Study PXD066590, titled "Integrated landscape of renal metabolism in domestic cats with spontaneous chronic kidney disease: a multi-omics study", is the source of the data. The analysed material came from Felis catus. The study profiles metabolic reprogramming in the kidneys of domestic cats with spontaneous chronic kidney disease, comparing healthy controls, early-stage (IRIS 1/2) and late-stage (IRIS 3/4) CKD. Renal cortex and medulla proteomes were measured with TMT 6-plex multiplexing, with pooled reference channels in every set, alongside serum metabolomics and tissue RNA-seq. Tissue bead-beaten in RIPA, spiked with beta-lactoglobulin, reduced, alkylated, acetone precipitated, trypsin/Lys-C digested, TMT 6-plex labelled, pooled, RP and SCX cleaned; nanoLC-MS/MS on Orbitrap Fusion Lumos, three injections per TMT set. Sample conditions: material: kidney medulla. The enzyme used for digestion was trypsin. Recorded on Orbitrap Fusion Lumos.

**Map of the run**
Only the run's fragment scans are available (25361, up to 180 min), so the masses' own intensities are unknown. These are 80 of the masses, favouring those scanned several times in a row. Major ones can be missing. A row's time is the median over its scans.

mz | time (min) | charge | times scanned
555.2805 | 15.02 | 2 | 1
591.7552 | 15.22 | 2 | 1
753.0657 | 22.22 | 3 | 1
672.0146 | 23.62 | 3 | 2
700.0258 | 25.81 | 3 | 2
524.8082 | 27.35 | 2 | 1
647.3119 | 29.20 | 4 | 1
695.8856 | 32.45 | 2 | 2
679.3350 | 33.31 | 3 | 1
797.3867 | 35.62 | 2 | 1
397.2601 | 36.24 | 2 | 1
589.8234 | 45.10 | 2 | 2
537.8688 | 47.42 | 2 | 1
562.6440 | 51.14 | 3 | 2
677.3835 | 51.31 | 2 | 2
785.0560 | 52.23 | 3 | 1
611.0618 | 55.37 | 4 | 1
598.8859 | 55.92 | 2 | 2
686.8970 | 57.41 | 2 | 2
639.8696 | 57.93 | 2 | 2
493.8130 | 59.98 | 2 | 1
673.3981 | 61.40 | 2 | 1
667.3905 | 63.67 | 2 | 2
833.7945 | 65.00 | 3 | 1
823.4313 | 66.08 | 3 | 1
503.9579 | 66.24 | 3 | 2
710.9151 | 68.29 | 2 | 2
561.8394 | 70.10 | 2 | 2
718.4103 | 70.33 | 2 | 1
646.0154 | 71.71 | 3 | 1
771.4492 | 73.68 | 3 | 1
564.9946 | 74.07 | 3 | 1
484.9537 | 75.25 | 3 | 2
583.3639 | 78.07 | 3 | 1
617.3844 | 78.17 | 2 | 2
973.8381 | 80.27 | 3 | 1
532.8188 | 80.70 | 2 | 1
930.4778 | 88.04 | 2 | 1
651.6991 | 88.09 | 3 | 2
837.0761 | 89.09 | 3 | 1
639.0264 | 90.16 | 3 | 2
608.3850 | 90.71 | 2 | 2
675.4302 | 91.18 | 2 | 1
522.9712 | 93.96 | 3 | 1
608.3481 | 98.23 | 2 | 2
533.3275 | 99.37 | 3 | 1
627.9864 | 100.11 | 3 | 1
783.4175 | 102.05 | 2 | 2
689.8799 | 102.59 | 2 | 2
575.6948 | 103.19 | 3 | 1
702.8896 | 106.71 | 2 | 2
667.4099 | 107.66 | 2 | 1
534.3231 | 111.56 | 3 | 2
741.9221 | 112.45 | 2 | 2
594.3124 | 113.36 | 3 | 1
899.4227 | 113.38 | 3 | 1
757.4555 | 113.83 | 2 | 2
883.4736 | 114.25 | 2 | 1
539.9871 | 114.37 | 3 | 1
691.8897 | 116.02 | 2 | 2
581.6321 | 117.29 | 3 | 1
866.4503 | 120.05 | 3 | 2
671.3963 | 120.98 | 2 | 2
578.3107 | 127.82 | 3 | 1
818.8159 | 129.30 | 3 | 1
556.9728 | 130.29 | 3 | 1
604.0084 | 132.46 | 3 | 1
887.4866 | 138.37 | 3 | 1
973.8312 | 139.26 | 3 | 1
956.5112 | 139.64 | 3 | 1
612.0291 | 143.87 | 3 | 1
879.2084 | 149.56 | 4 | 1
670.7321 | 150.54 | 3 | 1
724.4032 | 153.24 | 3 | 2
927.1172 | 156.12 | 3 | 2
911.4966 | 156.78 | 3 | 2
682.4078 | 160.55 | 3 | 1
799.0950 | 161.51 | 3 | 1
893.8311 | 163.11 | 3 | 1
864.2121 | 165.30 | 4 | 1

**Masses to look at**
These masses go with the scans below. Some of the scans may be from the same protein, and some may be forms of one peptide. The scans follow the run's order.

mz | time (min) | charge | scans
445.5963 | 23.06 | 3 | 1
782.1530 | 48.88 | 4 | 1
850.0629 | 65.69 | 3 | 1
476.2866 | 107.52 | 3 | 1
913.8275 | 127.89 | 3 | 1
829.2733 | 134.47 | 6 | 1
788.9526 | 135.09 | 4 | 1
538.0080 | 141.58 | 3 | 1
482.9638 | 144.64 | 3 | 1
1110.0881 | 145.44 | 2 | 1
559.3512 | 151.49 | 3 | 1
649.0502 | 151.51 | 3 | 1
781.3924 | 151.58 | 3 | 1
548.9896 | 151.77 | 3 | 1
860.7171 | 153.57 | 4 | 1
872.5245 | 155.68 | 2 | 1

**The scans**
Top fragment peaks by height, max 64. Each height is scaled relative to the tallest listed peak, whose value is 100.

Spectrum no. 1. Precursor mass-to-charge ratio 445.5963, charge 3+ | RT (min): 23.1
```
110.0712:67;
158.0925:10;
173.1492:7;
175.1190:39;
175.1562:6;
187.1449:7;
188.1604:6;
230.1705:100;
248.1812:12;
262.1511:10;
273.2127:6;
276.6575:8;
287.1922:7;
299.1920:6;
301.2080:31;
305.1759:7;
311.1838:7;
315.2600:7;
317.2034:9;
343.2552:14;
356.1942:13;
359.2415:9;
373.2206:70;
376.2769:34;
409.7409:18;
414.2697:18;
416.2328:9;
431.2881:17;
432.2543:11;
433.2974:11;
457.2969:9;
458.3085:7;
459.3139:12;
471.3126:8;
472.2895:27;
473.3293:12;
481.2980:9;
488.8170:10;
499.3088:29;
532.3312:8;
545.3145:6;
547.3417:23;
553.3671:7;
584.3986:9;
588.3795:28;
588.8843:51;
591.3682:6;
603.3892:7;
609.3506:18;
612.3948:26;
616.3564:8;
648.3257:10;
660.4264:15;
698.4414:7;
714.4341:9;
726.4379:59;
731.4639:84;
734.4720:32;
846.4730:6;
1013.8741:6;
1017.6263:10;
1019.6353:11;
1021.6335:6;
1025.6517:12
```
Peptide candidates:
  [TMT6plex]-APTLNHVPTR [99%]
From: Cadherin domain-containing protein (CDH16, A0ABI7W4K3)
Peak annotations:
- 110.07: H immonium
- 158.09: y_1-NH3
- 175.12: y_1
- 230.17: intact tag
- 273.21: a_1
- 301.21: b_1
- 305.18: y_5^2
- 356.19: y_3-NH3
- 373.22: y_3
- 409.74: y_7-H2O^2
- 432.25: b_6^2
- 471.31: a_3
- 472.29: y_4
- 481.30: b_3-H2O
- 499.31: b_3
- 584.40: a_4
- 609.35: y_5
- 612.39: b_4
- 698.44: a_5
- 726.44: b_5
- 846.47: b_6-NH3

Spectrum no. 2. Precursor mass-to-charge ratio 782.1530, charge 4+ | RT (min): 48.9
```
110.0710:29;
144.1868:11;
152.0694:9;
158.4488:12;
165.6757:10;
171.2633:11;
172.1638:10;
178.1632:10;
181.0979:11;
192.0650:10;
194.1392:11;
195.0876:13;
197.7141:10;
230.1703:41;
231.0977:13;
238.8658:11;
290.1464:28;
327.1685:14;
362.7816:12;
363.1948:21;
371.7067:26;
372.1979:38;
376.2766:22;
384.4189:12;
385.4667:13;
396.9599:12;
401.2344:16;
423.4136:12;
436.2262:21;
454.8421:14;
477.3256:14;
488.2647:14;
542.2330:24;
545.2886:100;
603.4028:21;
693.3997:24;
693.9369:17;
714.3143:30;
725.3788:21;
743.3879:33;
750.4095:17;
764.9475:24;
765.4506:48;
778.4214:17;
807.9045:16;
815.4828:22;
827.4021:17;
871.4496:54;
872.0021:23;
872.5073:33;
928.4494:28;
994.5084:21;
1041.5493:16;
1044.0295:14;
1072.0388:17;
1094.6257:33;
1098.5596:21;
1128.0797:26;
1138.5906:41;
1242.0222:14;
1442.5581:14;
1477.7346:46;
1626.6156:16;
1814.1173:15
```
Peptide candidates:
  [TMT6plex]-GNSGPTQINQVVSHPNQPLTITAHDDR [99%]
From: Striatin 4 (STRN4, A0ABI8AGN9)
Peak annotations:
- 110.07: H immonium
- 230.17: intact tag
- 290.15: y_2
- 327.17: internal-PTQ
- 401.23: b_2
- 488.26: b_3
- 542.23: y_4
- 545.29: b_4
- 714.31: y_6
- 725.38: b_6-H2O
- 743.39: b_6
- 807.90: y_14^2
- 827.40: y_7
- 871.45: b_7
- 928.45: y_8
- 994.51: b_17^2
- 1128.08: y_20^2
- 1138.59: y_10
- 1477.73: y_13

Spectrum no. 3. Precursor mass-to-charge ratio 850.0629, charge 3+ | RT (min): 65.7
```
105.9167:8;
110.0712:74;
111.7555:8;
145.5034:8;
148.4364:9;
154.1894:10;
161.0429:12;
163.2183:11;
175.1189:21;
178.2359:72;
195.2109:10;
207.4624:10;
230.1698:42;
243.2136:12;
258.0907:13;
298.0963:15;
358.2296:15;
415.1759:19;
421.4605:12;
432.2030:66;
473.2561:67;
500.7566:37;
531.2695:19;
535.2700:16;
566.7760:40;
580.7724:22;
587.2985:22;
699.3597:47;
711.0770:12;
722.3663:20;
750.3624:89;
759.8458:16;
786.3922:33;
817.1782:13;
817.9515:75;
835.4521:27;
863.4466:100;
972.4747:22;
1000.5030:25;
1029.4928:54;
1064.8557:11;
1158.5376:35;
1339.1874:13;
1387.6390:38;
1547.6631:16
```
Peptide candidates:
  [TMT6plex]-QN[Deamidated]GGYIHC[Carbamidomethyl]TQEGWSPAVPC[Carbamidomethyl]R selected as M+1 [90%]
From: Sushi domain-containing protein (A0ABI7ZLC8)
Peak annotations:
- 110.07: H immonium
- 175.12: y_1
- 230.17: intact tag
- 258.09: internal-PC[Carbamidomethyl]
- 298.10: internal-HC[Carbamidomethyl]
- 358.23: b_1
- 415.18: y_3-NH3
- 432.20: y_3
- 473.26: b_2
- 500.76: b_7^2
- 531.27: y_4
- 580.77: b_8^2
- 587.30: b_4
- 699.36: y_6
- 722.37: a_5
- 750.36: b_5
- 759.85: b_11^2
- 786.39: y_7
- 835.45: a_6
- 863.45: b_6
- 972.47: y_8
- 1000.50: b_7
- 1029.49: y_9
- 1158.54: y_10
- 1387.64: y_12
- 1547.66: y_13

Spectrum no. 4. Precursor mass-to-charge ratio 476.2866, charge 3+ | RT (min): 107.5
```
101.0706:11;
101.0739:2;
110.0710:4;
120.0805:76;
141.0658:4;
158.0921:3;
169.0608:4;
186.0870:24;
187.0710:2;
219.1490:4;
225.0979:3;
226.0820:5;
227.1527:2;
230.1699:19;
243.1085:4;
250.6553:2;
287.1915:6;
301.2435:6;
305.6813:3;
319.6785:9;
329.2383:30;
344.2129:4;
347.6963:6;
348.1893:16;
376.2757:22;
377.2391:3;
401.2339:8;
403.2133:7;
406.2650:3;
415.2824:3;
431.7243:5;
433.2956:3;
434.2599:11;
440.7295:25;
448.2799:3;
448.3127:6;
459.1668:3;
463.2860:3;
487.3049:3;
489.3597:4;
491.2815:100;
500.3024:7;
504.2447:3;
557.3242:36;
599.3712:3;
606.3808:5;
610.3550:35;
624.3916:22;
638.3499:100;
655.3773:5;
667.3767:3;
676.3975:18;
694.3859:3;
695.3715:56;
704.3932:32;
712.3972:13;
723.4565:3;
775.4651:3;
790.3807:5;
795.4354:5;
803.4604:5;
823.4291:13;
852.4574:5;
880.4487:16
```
Peptide candidates:
  [TMT6plex]-GNVGFVFTK[TMT6plex] [99%]
From: Large ribosomal subunit protein uL10 (RPLP0, A0ABI7ZXW2)
Peak annotations:
- 120.08: F immonium
- 230.17: intact tag
- 287.19: b_1
- 348.19: internal-VFT
- 376.28: y_1
- 401.23: b_2
- 500.30: b_3
- 557.32: b_4
- 606.38: y_3-H2O
- 624.39: y_3
- 676.40: a_5
- 704.39: b_5
- 723.46: y_4
- 775.47: a_6
- 803.46: b_6

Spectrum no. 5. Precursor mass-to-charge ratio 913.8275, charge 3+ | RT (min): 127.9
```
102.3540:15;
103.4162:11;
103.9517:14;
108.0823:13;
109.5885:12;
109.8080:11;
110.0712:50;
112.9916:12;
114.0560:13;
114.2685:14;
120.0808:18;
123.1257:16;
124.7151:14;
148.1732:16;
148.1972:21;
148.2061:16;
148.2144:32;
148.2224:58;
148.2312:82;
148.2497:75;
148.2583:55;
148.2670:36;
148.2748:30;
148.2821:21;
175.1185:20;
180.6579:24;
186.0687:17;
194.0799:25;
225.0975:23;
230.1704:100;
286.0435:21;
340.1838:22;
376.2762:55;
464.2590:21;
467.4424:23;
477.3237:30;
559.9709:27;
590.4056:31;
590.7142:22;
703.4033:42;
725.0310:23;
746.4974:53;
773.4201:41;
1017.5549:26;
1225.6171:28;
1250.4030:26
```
Peptide candidates:
  [TMT6plex]-IMTQVSQM[Oxidation]TSPESLSQGVLTK[TMT6plex] [90%]
From: UPAR/Ly6 domain-containing protein (LOC102899673, A0ABI7VXQ9)
Peak annotations:
- 230.17: intact tag
- 376.28: y_1
- 477.32: y_2
- 590.41: y_3
- 703.40: b_4
- 746.50: y_5
- 1017.55: b_7

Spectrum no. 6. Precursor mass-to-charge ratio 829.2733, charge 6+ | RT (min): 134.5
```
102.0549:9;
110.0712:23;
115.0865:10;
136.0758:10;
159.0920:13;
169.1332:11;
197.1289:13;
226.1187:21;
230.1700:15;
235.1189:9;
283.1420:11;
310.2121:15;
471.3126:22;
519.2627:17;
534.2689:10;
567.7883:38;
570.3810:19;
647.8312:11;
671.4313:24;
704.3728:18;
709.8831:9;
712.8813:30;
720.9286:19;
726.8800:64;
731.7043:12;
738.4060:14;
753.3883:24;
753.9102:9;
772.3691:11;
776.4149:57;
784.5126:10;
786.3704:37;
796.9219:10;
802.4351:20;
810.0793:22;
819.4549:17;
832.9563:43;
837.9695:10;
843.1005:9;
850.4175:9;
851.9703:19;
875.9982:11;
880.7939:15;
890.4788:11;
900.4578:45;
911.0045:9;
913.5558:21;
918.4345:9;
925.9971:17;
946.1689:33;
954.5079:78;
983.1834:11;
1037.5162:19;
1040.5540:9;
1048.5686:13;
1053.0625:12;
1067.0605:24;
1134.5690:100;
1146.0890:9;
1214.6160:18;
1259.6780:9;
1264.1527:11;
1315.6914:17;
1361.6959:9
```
Peptide candidates:
  [TMT6plex]-LQVTLETEDGHVLWGPQPVLVHVK[TMT6plex]DENDQVPHFSQSIYR selected as M+2 [98%]
From: Cadherin domain-containing protein (CDH16, A0ABI7W4K3)
Peak annotations:
- 102.05: E immonium
- 110.07: H immonium
- 136.08: Y immonium
- 159.09: W immonium
- 169.13: internal-PV-CO
- 197.13: internal-PV
- 226.12: internal-PQ
- 230.17: intact tag
- 235.12: internal-PH
- 283.14: internal-GPQ
- 310.21: internal-PVL
- 471.31: b_2
- 519.26: y_8^2
- 567.79: y_9^2
- 570.38: b_3
- 671.43: b_4
- 726.88: b_11^2
- 753.39: y_6
- 776.41: b_12^2
- 784.51: b_5
- 810.08: y_18^3
- 832.96: b_13^2
- 843.10: y_19^3
- 880.79: y_20^3
- 900.46: y_7
- 913.56: b_6
- 926.00: b_14^2
- 946.17: y_22^3
- 954.51: b_15^2
- 1037.52: y_8
- 1067.06: b_17^2
- 1134.57: y_9
- 1146.09: y_17^2
- 1214.62: y_18^2
- 1264.15: y_19^2
- 1315.69: b_10
- 1361.70: y_11

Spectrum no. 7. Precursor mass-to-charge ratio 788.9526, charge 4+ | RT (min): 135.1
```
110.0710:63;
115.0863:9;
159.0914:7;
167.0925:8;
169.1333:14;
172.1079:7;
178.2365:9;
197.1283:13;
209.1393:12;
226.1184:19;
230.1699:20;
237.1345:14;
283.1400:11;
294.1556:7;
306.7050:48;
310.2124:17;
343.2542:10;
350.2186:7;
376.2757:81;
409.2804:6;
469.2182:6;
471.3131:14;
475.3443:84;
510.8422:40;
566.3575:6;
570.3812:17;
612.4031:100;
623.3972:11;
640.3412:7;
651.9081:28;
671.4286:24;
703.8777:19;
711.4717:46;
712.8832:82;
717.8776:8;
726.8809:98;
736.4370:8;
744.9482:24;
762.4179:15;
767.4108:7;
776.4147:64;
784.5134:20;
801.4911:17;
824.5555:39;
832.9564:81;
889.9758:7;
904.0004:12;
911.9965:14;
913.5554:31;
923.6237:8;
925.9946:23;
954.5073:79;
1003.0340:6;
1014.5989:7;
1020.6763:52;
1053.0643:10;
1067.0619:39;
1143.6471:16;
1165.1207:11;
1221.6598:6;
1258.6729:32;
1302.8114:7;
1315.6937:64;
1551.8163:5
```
Peptide candidates:
  [TMT6plex]-LQVTLETEDGHVLWGPQPVLVHVK[TMT6plex] [99%]
From: Cadherin domain-containing protein (CDH16, A0ABI7W4K3)
Peak annotations:
- 110.07: H immonium
- 159.09: W immonium
- 169.13: internal-PV-CO
- 197.13: internal-PV
- 209.14: internal-HV-CO
- 226.12: internal-PQ
- 230.17: intact tag
- 237.13: internal-HV
- 283.14: internal-GPQ
- 294.16: internal-GHV
- 306.71: y_3^2
- 310.21: internal-PVL
- 343.25: b_1
- 350.22: internal-HVL
- 376.28: y_1
- 409.28: internal-PVLV
- 469.22: internal-WGPQ
- 471.31: b_2
- 475.34: y_2
- 510.84: y_7^2
- 566.36: y_8-NH3^2
- 570.38: b_3
- 612.40: y_3
- 623.40: y_9^2
- 651.91: y_10^2
- 671.43: b_4
- 711.47: y_4
- 717.88: b_11-H2O^2
- 726.88: b_11^2
- 736.44: y_11-NH3^2
- 744.95: y_11^2
- 767.41: b_12-H2O^2
- 776.41: b_12^2
- 784.51: b_5
- 801.49: y_12^2
- 824.56: y_5
- 832.96: b_13^2
- 913.56: b_6
- 923.62: y_6
- 925.99: b_14^2
- 954.51: b_15^2
- 1003.03: b_16^2
- 1014.60: b_7
- 1020.68: y_7
- 1067.06: b_17^2
- 1143.65: b_8
- 1165.12: b_19^2
- 1221.66: b_20^2
- 1258.67: b_9
- 1302.81: y_10
- 1315.69: b_10
- 1551.82: b_12

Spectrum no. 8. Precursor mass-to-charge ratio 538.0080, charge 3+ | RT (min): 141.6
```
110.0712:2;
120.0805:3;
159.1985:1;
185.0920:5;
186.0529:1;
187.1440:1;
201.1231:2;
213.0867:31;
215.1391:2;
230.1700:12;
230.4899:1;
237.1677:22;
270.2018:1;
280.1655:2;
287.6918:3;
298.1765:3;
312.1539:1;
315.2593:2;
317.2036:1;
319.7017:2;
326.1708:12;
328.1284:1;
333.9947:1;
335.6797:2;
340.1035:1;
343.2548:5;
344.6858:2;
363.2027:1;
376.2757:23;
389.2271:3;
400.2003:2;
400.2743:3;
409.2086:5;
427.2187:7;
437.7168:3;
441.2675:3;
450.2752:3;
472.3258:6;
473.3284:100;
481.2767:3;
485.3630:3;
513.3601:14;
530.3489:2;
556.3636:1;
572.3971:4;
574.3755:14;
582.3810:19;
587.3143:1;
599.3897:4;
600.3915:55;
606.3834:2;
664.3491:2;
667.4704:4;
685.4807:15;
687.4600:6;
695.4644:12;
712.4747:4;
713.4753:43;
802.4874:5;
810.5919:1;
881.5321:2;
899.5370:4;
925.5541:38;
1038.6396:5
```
Peptide candidates:
  [TMT6plex]-LGLSIPDLTPK[TMT6plex] [99%]
From: Transmembrane protein 65 (TMEM65, A0ABI7YJ52)
Peak annotations:
- 185.09: internal-PD-CO
- 187.14: internal-LT-CO
- 201.12: internal-LS
- 213.09: internal-PD
- 215.14: internal-LT
- 230.17: intact tag
- 237.17: y_2^2
- 280.17: internal-SIP-H2O
- 287.69: y_3^2
- 298.18: internal-SIP
- 315.26: a_1
- 326.17: internal-IPD
- 343.25: b_1
- 376.28: y_1
- 400.27: b_2
- 427.22: internal-PDLT
- 441.27: y_6-H2O^2
- 450.28: y_6^2
- 473.33: y_2
- 485.36: a_3
- 513.36: b_3
- 556.36: y_3-H2O
- 572.40: a_4
- 574.38: y_3
- 582.38: b_4-H2O
- 600.39: b_4
- 685.48: a_5
- 687.46: y_4
- 695.46: b_5-H2O
- 713.48: b_5
- 802.49: y_5
- 881.53: y_6-H2O
- 899.54: y_6
- 925.55: b_7
- 1038.64: b_8

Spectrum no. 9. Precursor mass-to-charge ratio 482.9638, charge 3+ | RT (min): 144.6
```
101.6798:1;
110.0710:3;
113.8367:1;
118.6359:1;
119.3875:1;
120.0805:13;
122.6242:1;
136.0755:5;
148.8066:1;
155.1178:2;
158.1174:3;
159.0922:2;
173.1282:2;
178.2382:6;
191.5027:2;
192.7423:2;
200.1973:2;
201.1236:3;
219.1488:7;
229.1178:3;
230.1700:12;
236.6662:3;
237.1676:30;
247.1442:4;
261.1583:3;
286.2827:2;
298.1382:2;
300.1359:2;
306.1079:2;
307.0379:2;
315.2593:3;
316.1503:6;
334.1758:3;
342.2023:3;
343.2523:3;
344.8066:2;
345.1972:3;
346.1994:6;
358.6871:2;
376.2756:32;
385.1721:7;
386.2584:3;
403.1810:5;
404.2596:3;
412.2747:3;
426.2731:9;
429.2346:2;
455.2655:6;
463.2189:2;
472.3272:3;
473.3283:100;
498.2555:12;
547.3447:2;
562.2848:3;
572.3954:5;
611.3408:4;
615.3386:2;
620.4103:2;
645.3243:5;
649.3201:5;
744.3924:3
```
Peptide candidates:
  FVSISDLLVPK[TMT6plex] [99%]
From: Rab GDP dissociation inhibitor (GDI2, A0ABI7Y7N5)
Peak annotations:
- 120.08: F immonium
- 173.13: internal-SI-CO
- 201.12: internal-SI
- 219.15: a_2
- 229.12: internal-DL
- 230.17: intact tag
- 237.17: y_2^2
- 247.14: b_2
- 298.14: internal-ISD-H2O
- 316.15: internal-ISD
- 334.18: b_3
- 342.20: internal-DLL
- 376.28: y_1
- 403.18: internal-SISD
- 429.23: internal-ISDL
- 473.33: y_2
- 572.40: y_3
- 649.32: b_6
- 744.39: b_7-H2O

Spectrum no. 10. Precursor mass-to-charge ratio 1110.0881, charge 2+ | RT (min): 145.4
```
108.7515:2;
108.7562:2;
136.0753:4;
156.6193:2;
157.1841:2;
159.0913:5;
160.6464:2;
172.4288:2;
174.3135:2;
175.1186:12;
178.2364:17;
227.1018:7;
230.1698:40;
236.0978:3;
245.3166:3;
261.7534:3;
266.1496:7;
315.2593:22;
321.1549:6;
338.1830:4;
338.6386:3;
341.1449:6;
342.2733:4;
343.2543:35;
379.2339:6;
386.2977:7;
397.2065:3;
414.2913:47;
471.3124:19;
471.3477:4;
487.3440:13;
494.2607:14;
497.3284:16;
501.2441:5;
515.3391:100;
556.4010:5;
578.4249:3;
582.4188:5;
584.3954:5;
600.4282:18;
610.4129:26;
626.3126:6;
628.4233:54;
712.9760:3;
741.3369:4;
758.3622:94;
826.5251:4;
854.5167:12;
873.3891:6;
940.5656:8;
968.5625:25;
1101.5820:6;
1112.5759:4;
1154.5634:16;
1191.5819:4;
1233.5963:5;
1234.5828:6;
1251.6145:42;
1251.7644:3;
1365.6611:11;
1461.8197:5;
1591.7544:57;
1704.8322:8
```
Peptide candidates:
  [TMT6plex]-LATLPENPPAIDWAYYR [99%]
From: ATP synthase peripheral stalk subunit d, mitochondrial (ATP5PD, A0ABI8AL43)
Peak annotations:
- 136.08: Y immonium
- 159.09: W immonium
- 175.12: y_1
- 227.10: internal-PE
- 230.17: intact tag
- 266.15: internal-PPA
- 315.26: a_1
- 321.15: y_2-NH3
- 338.18: y_2
- 341.14: internal-PEN
- 343.25: b_1
- 379.23: internal-PPAI
- 386.30: a_2
- 397.21: internal-PAID
- 414.29: b_2
- 487.34: a_3
- 494.26: internal-PPAID
- 497.33: b_3-H2O
- 501.24: y_3
- 515.34: b_3
- 600.43: a_4
- 610.41: b_4-H2O
- 626.31: y_10^2
- 628.42: b_4
- 741.34: y_5-NH3
- 758.36: y_5
- 826.53: a_6
- 854.52: b_6
- 873.39: y_6
- 940.57: a_7
- 968.56: b_7
- 1101.58: parent-NH3^2
- 1154.56: y_9
- 1233.60: y_10-H2O
- 1234.58: y_10-NH3
- 1251.61: y_10
- 1365.66: y_11
- 1461.82: b_12
- 1591.75: y_13
- 1704.83: y_14

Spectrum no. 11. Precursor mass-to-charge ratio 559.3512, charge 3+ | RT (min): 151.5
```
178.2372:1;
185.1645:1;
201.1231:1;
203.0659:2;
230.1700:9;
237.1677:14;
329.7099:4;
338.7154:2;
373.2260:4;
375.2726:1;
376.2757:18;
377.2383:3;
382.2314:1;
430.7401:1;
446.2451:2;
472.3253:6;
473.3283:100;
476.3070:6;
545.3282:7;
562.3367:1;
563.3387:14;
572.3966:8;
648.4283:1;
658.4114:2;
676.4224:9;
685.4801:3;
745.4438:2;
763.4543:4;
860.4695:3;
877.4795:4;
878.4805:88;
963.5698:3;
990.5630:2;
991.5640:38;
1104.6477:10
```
Compared with scan 9, this peptide measures about 229.16 Da heavier. Recurring here: scan 9's y_1, y_2, y_2^2 and y_3. Moved by the same mass: that scan's b_2 to 476.31, b_3 to 563.34, b_6 to 878.48.
Peptide candidates:
  [TMT6plex]-FVSISDLLVPK[TMT6plex] [99%]
From: Rab GDP dissociation inhibitor (GDI2, A0ABI7Y7N5)
Peak annotations:
- 201.12: internal-SI
- 203.07: internal-SD
- 230.17: intact tag
- 237.17: y_2^2
- 376.28: y_1
- 377.24: b_1
- 473.33: y_2
- 476.31: b_2
- 545.33: b_3-H2O
- 563.34: b_3
- 572.40: y_3
- 648.43: a_4
- 658.41: b_4-H2O
- 676.42: b_4
- 685.48: y_4
- 745.44: b_5-H2O
- 763.45: b_5
- 860.47: b_6-H2O
- 878.48: b_6
- 963.57: a_7
- 991.56: b_7
- 1104.65: b_8

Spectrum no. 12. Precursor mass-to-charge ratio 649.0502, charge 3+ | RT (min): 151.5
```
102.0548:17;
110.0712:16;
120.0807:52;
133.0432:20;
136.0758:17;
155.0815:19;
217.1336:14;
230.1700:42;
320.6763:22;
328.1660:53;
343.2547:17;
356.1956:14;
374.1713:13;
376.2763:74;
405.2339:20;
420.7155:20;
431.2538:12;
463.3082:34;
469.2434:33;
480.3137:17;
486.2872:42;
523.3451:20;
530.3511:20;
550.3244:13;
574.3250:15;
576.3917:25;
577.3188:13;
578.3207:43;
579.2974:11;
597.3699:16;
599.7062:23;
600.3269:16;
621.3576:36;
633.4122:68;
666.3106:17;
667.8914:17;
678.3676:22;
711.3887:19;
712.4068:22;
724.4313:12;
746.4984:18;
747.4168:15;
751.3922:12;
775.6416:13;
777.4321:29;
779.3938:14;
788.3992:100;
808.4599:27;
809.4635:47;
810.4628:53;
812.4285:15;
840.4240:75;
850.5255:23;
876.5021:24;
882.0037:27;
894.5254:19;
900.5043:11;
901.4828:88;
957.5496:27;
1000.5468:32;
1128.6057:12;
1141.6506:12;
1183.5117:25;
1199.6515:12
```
Peptide candidates:
  [TMT6plex]-SGLGEDLVQALGLSK[TMT6plex] [99%]
From: Formin homology 2 domain containing 1 (FHOD1, A0ABI7W7X1)
Peak annotations:
- 102.05: E immonium
- 230.17: intact tag
- 376.28: y_1
- 463.31: y_2
- 576.39: y_3
- 633.41: y_4
- 746.50: y_5
- 788.40: b_6
- 901.48: b_7
- 1000.55: b_8
- 1128.61: b_9
- 1199.65: b_10

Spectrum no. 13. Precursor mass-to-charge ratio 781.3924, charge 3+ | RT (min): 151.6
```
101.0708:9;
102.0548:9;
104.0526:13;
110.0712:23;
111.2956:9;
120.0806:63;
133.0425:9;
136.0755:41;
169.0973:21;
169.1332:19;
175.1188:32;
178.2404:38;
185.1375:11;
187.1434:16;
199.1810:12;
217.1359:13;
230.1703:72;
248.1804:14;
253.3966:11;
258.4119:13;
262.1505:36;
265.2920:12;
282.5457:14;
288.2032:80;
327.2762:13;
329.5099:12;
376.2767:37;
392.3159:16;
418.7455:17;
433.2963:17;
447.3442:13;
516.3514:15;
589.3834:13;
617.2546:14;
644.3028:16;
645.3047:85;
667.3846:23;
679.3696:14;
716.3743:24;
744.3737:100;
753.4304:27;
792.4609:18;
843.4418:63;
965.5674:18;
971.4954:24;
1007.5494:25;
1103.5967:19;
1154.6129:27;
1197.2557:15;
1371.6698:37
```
Peptide candidates:
  [TMT6plex]-ADDNVVQGC[Carbamidomethyl]FSQLLYDIR [99%]
From: Tetraspanin (TSPAN1, A0ABI8A6H9)
Peak annotations:
- 101.07: Q immonium
- 120.08: F immonium
- 133.04: C(cam) immonium
- 136.08: Y immonium
- 175.12: y_1
- 230.17: intact tag
- 288.20: y_2
- 645.30: b_4
- 679.37: y_5
- 716.37: a_5
- 744.37: b_5
- 792.46: y_6
- 843.44: b_6
- 971.50: b_7
- 1007.55: y_8
- 1154.61: y_9
- 1371.67: y_11

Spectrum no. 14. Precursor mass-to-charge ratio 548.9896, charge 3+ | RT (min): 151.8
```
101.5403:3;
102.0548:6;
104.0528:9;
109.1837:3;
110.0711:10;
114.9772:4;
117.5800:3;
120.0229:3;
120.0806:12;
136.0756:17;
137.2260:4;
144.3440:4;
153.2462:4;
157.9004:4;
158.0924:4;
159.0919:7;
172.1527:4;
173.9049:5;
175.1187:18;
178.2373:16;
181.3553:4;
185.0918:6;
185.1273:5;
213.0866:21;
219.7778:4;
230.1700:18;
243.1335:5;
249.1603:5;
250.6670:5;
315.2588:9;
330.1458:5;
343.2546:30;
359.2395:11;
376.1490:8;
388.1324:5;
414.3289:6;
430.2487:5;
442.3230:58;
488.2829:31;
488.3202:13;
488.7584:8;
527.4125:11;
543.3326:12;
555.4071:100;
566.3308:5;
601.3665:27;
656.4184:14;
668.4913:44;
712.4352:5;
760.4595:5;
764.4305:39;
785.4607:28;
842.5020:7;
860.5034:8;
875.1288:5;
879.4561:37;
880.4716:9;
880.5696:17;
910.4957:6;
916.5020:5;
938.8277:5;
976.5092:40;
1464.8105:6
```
Peptide candidates:
  [TMT6plex]-IAELEMQLLLSR [99%]
From: Cytochrome P450 family 27 subfamily A member 1 (CYP27A1, A0ABI7YWZ8)
Peak annotations:
- 102.05: E immonium
- 104.05: M immonium
- 158.09: y_1-NH3
- 175.12: y_1
- 230.17: intact tag
- 315.26: a_1
- 343.25: b_1
- 488.32: y_4
- 543.33: b_3
- 656.42: b_4
- 712.44: y_6-NH3
- 785.46: b_5
- 860.50: y_7
- 916.50: b_6

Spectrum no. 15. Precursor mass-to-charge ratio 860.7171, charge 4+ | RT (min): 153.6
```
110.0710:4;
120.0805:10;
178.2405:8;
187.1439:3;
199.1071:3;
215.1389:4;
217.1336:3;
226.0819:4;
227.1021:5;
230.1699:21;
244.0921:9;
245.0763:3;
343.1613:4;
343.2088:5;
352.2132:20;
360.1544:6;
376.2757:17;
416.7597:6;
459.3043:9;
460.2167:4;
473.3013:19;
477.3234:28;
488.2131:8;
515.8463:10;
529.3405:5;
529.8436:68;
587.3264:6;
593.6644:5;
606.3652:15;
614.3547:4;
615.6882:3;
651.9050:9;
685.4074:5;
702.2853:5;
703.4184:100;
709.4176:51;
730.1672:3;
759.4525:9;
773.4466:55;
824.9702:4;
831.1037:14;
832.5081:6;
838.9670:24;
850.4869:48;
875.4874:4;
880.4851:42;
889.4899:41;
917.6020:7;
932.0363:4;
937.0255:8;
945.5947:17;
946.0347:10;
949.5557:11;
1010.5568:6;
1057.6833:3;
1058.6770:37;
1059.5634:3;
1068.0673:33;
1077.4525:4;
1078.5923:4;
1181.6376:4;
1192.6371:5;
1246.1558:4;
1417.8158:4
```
Peptide candidates:
  [TMT6plex]-MK[TMT6plex]NIIPFDQMTIEDLNEVFPETK[TMT6plex] [99%]
From: ATP synthase peripheral stalk subunit d, mitochondrial (ATP5PD, A0ABI8AL43)
Peak annotations:
- 120.08: F immonium
- 187.14: internal-TI-CO
- 199.11: internal-PE-CO
- 215.14: internal-TI
- 227.10: internal-PE
- 230.17: intact tag
- 244.09: internal-DQ
- 245.08: internal-ED
- 343.16: internal-DLN
- 343.21: y_4-H2O^2
- 352.21: y_4^2
- 360.15: internal-PFD
- 376.28: y_1
- 416.76: b_3^2
- 473.30: b_4^2
- 477.32: y_2
- 488.21: internal-PFDQ
- 529.84: b_5^2
- 606.37: y_3
- 651.91: b_7^2
- 685.41: y_4-H2O
- 703.42: y_4
- 709.42: b_8^2
- 773.45: b_9^2
- 832.51: b_3
- 838.97: b_10^2
- 850.49: y_5
- 880.49: b_11-H2O^2
- 889.49: b_11^2
- 917.60: a_4
- 937.03: b_12-H2O^2
- 945.59: b_4
- 946.03: b_12^2
- 949.56: y_6
- 1010.56: b_13^2
- 1058.68: b_5
- 1059.56: b_14-NH3^2
- 1068.07: b_14^2
- 1078.59: y_7
- 1181.64: b_16^2
- 1192.64: y_8
- 1246.16: b_17^2
- 1417.82: b_8

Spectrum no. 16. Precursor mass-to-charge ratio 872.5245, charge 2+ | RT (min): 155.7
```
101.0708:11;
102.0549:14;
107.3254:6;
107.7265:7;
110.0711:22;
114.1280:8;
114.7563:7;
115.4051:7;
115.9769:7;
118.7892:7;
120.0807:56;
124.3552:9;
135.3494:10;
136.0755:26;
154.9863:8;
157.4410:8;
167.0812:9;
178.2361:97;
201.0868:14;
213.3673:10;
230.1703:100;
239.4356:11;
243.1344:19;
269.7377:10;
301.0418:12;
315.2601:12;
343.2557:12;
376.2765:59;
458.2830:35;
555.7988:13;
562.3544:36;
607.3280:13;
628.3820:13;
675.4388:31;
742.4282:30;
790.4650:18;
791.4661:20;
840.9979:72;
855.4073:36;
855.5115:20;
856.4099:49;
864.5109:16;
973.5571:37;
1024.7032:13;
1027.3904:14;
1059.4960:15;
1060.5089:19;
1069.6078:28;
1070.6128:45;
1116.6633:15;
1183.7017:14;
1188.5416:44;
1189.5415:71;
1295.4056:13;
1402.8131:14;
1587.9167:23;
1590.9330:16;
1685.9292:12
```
Peptide candidates:
  [TMT6plex]-LDGLNLVDIWK[TMT6plex] [99%]
From: Alkaline phosphatase, tissue-nonspecific isozyme (ALPL, Q29486)
Peak annotations:
- 230.17: intact tag
- 315.26: a_1
- 343.26: b_1
- 376.28: y_1
- 458.28: b_2
- 562.35: y_2
- 628.38: b_4
- 675.44: y_3
- 742.43: b_5
- 790.47: y_4
- 855.51: b_6
- 1069.61: b_8
- 1116.66: y_7

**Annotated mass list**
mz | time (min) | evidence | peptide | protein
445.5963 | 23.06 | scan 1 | [TMT6plex]-APTLNHVPTR | CDH16
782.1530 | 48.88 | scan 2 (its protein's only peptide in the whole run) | [TMT6plex]-GNSGPTQINQVVSHPNQPLTITAHDDR | STRN4 (rests on one peptide)
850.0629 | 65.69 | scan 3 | [TMT6plex]-QN[Deamidated]GGYIHC[Carbamidomethyl]TQEGWSPAVPC[Carbamidomethyl]R selected as M+1 | Sushi domain-containing protein (A0ABI7ZLC8)
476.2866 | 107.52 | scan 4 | [TMT6plex]-GNVGFVFTK[TMT6plex] | RPLP0
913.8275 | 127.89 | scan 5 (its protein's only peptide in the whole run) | [TMT6plex]-IMTQVSQM[Oxidation]TSPESLSQGVLTK[TMT6plex] | UPAR/Ly6 domain-containing protein (A0ABI7VXQ9) (rests on one peptide)
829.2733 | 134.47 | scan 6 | [TMT6plex]-LQVTLETEDGHVLWGPQPVLVHVK[TMT6plex]DENDQVPHFSQSIYR selected as M+2 | CDH16
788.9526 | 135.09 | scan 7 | [TMT6plex]-LQVTLETEDGHVLWGPQPVLVHVK[TMT6plex] | CDH16
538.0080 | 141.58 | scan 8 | [TMT6plex]-LGLSIPDLTPK[TMT6plex] | TMEM65
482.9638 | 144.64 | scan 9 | FVSISDLLVPK[TMT6plex] | GDI2
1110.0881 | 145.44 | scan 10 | [TMT6plex]-LATLPENPPAIDWAYYR | ATP5PD
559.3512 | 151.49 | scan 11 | [TMT6plex]-FVSISDLLVPK[TMT6plex] | GDI2
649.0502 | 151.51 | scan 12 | [TMT6plex]-SGLGEDLVQALGLSK[TMT6plex] | FHOD1
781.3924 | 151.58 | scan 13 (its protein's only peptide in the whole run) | [TMT6plex]-ADDNVVQGC[Carbamidomethyl]FSQLLYDIR | TSPAN1 (rests on one peptide)
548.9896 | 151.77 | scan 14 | [TMT6plex]-IAELEMQLLLSR | CYP27A1
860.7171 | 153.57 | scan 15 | [TMT6plex]-MK[TMT6plex]NIIPFDQMTIEDLNEVFPETK[TMT6plex] | ATP5PD
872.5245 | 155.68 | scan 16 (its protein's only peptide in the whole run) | [TMT6plex]-LDGLNLVDIWK[TMT6plex] | ALPL (rests on one peptide)

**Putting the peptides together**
- Scans 1, 6 and 7: 3 peptides of Cadherin domain-containing protein (CDH16, A0ABI7W4K3). These scans cover residues 94-132 and 664-673 of its 829 residues.
- Scans 10 and 15: 2 peptides of ATP synthase peripheral stalk subunit d, mitochondrial (ATP5PD, A0ABI8AL43). These scans cover residues 72-88 and 152-174 of its 191 residues.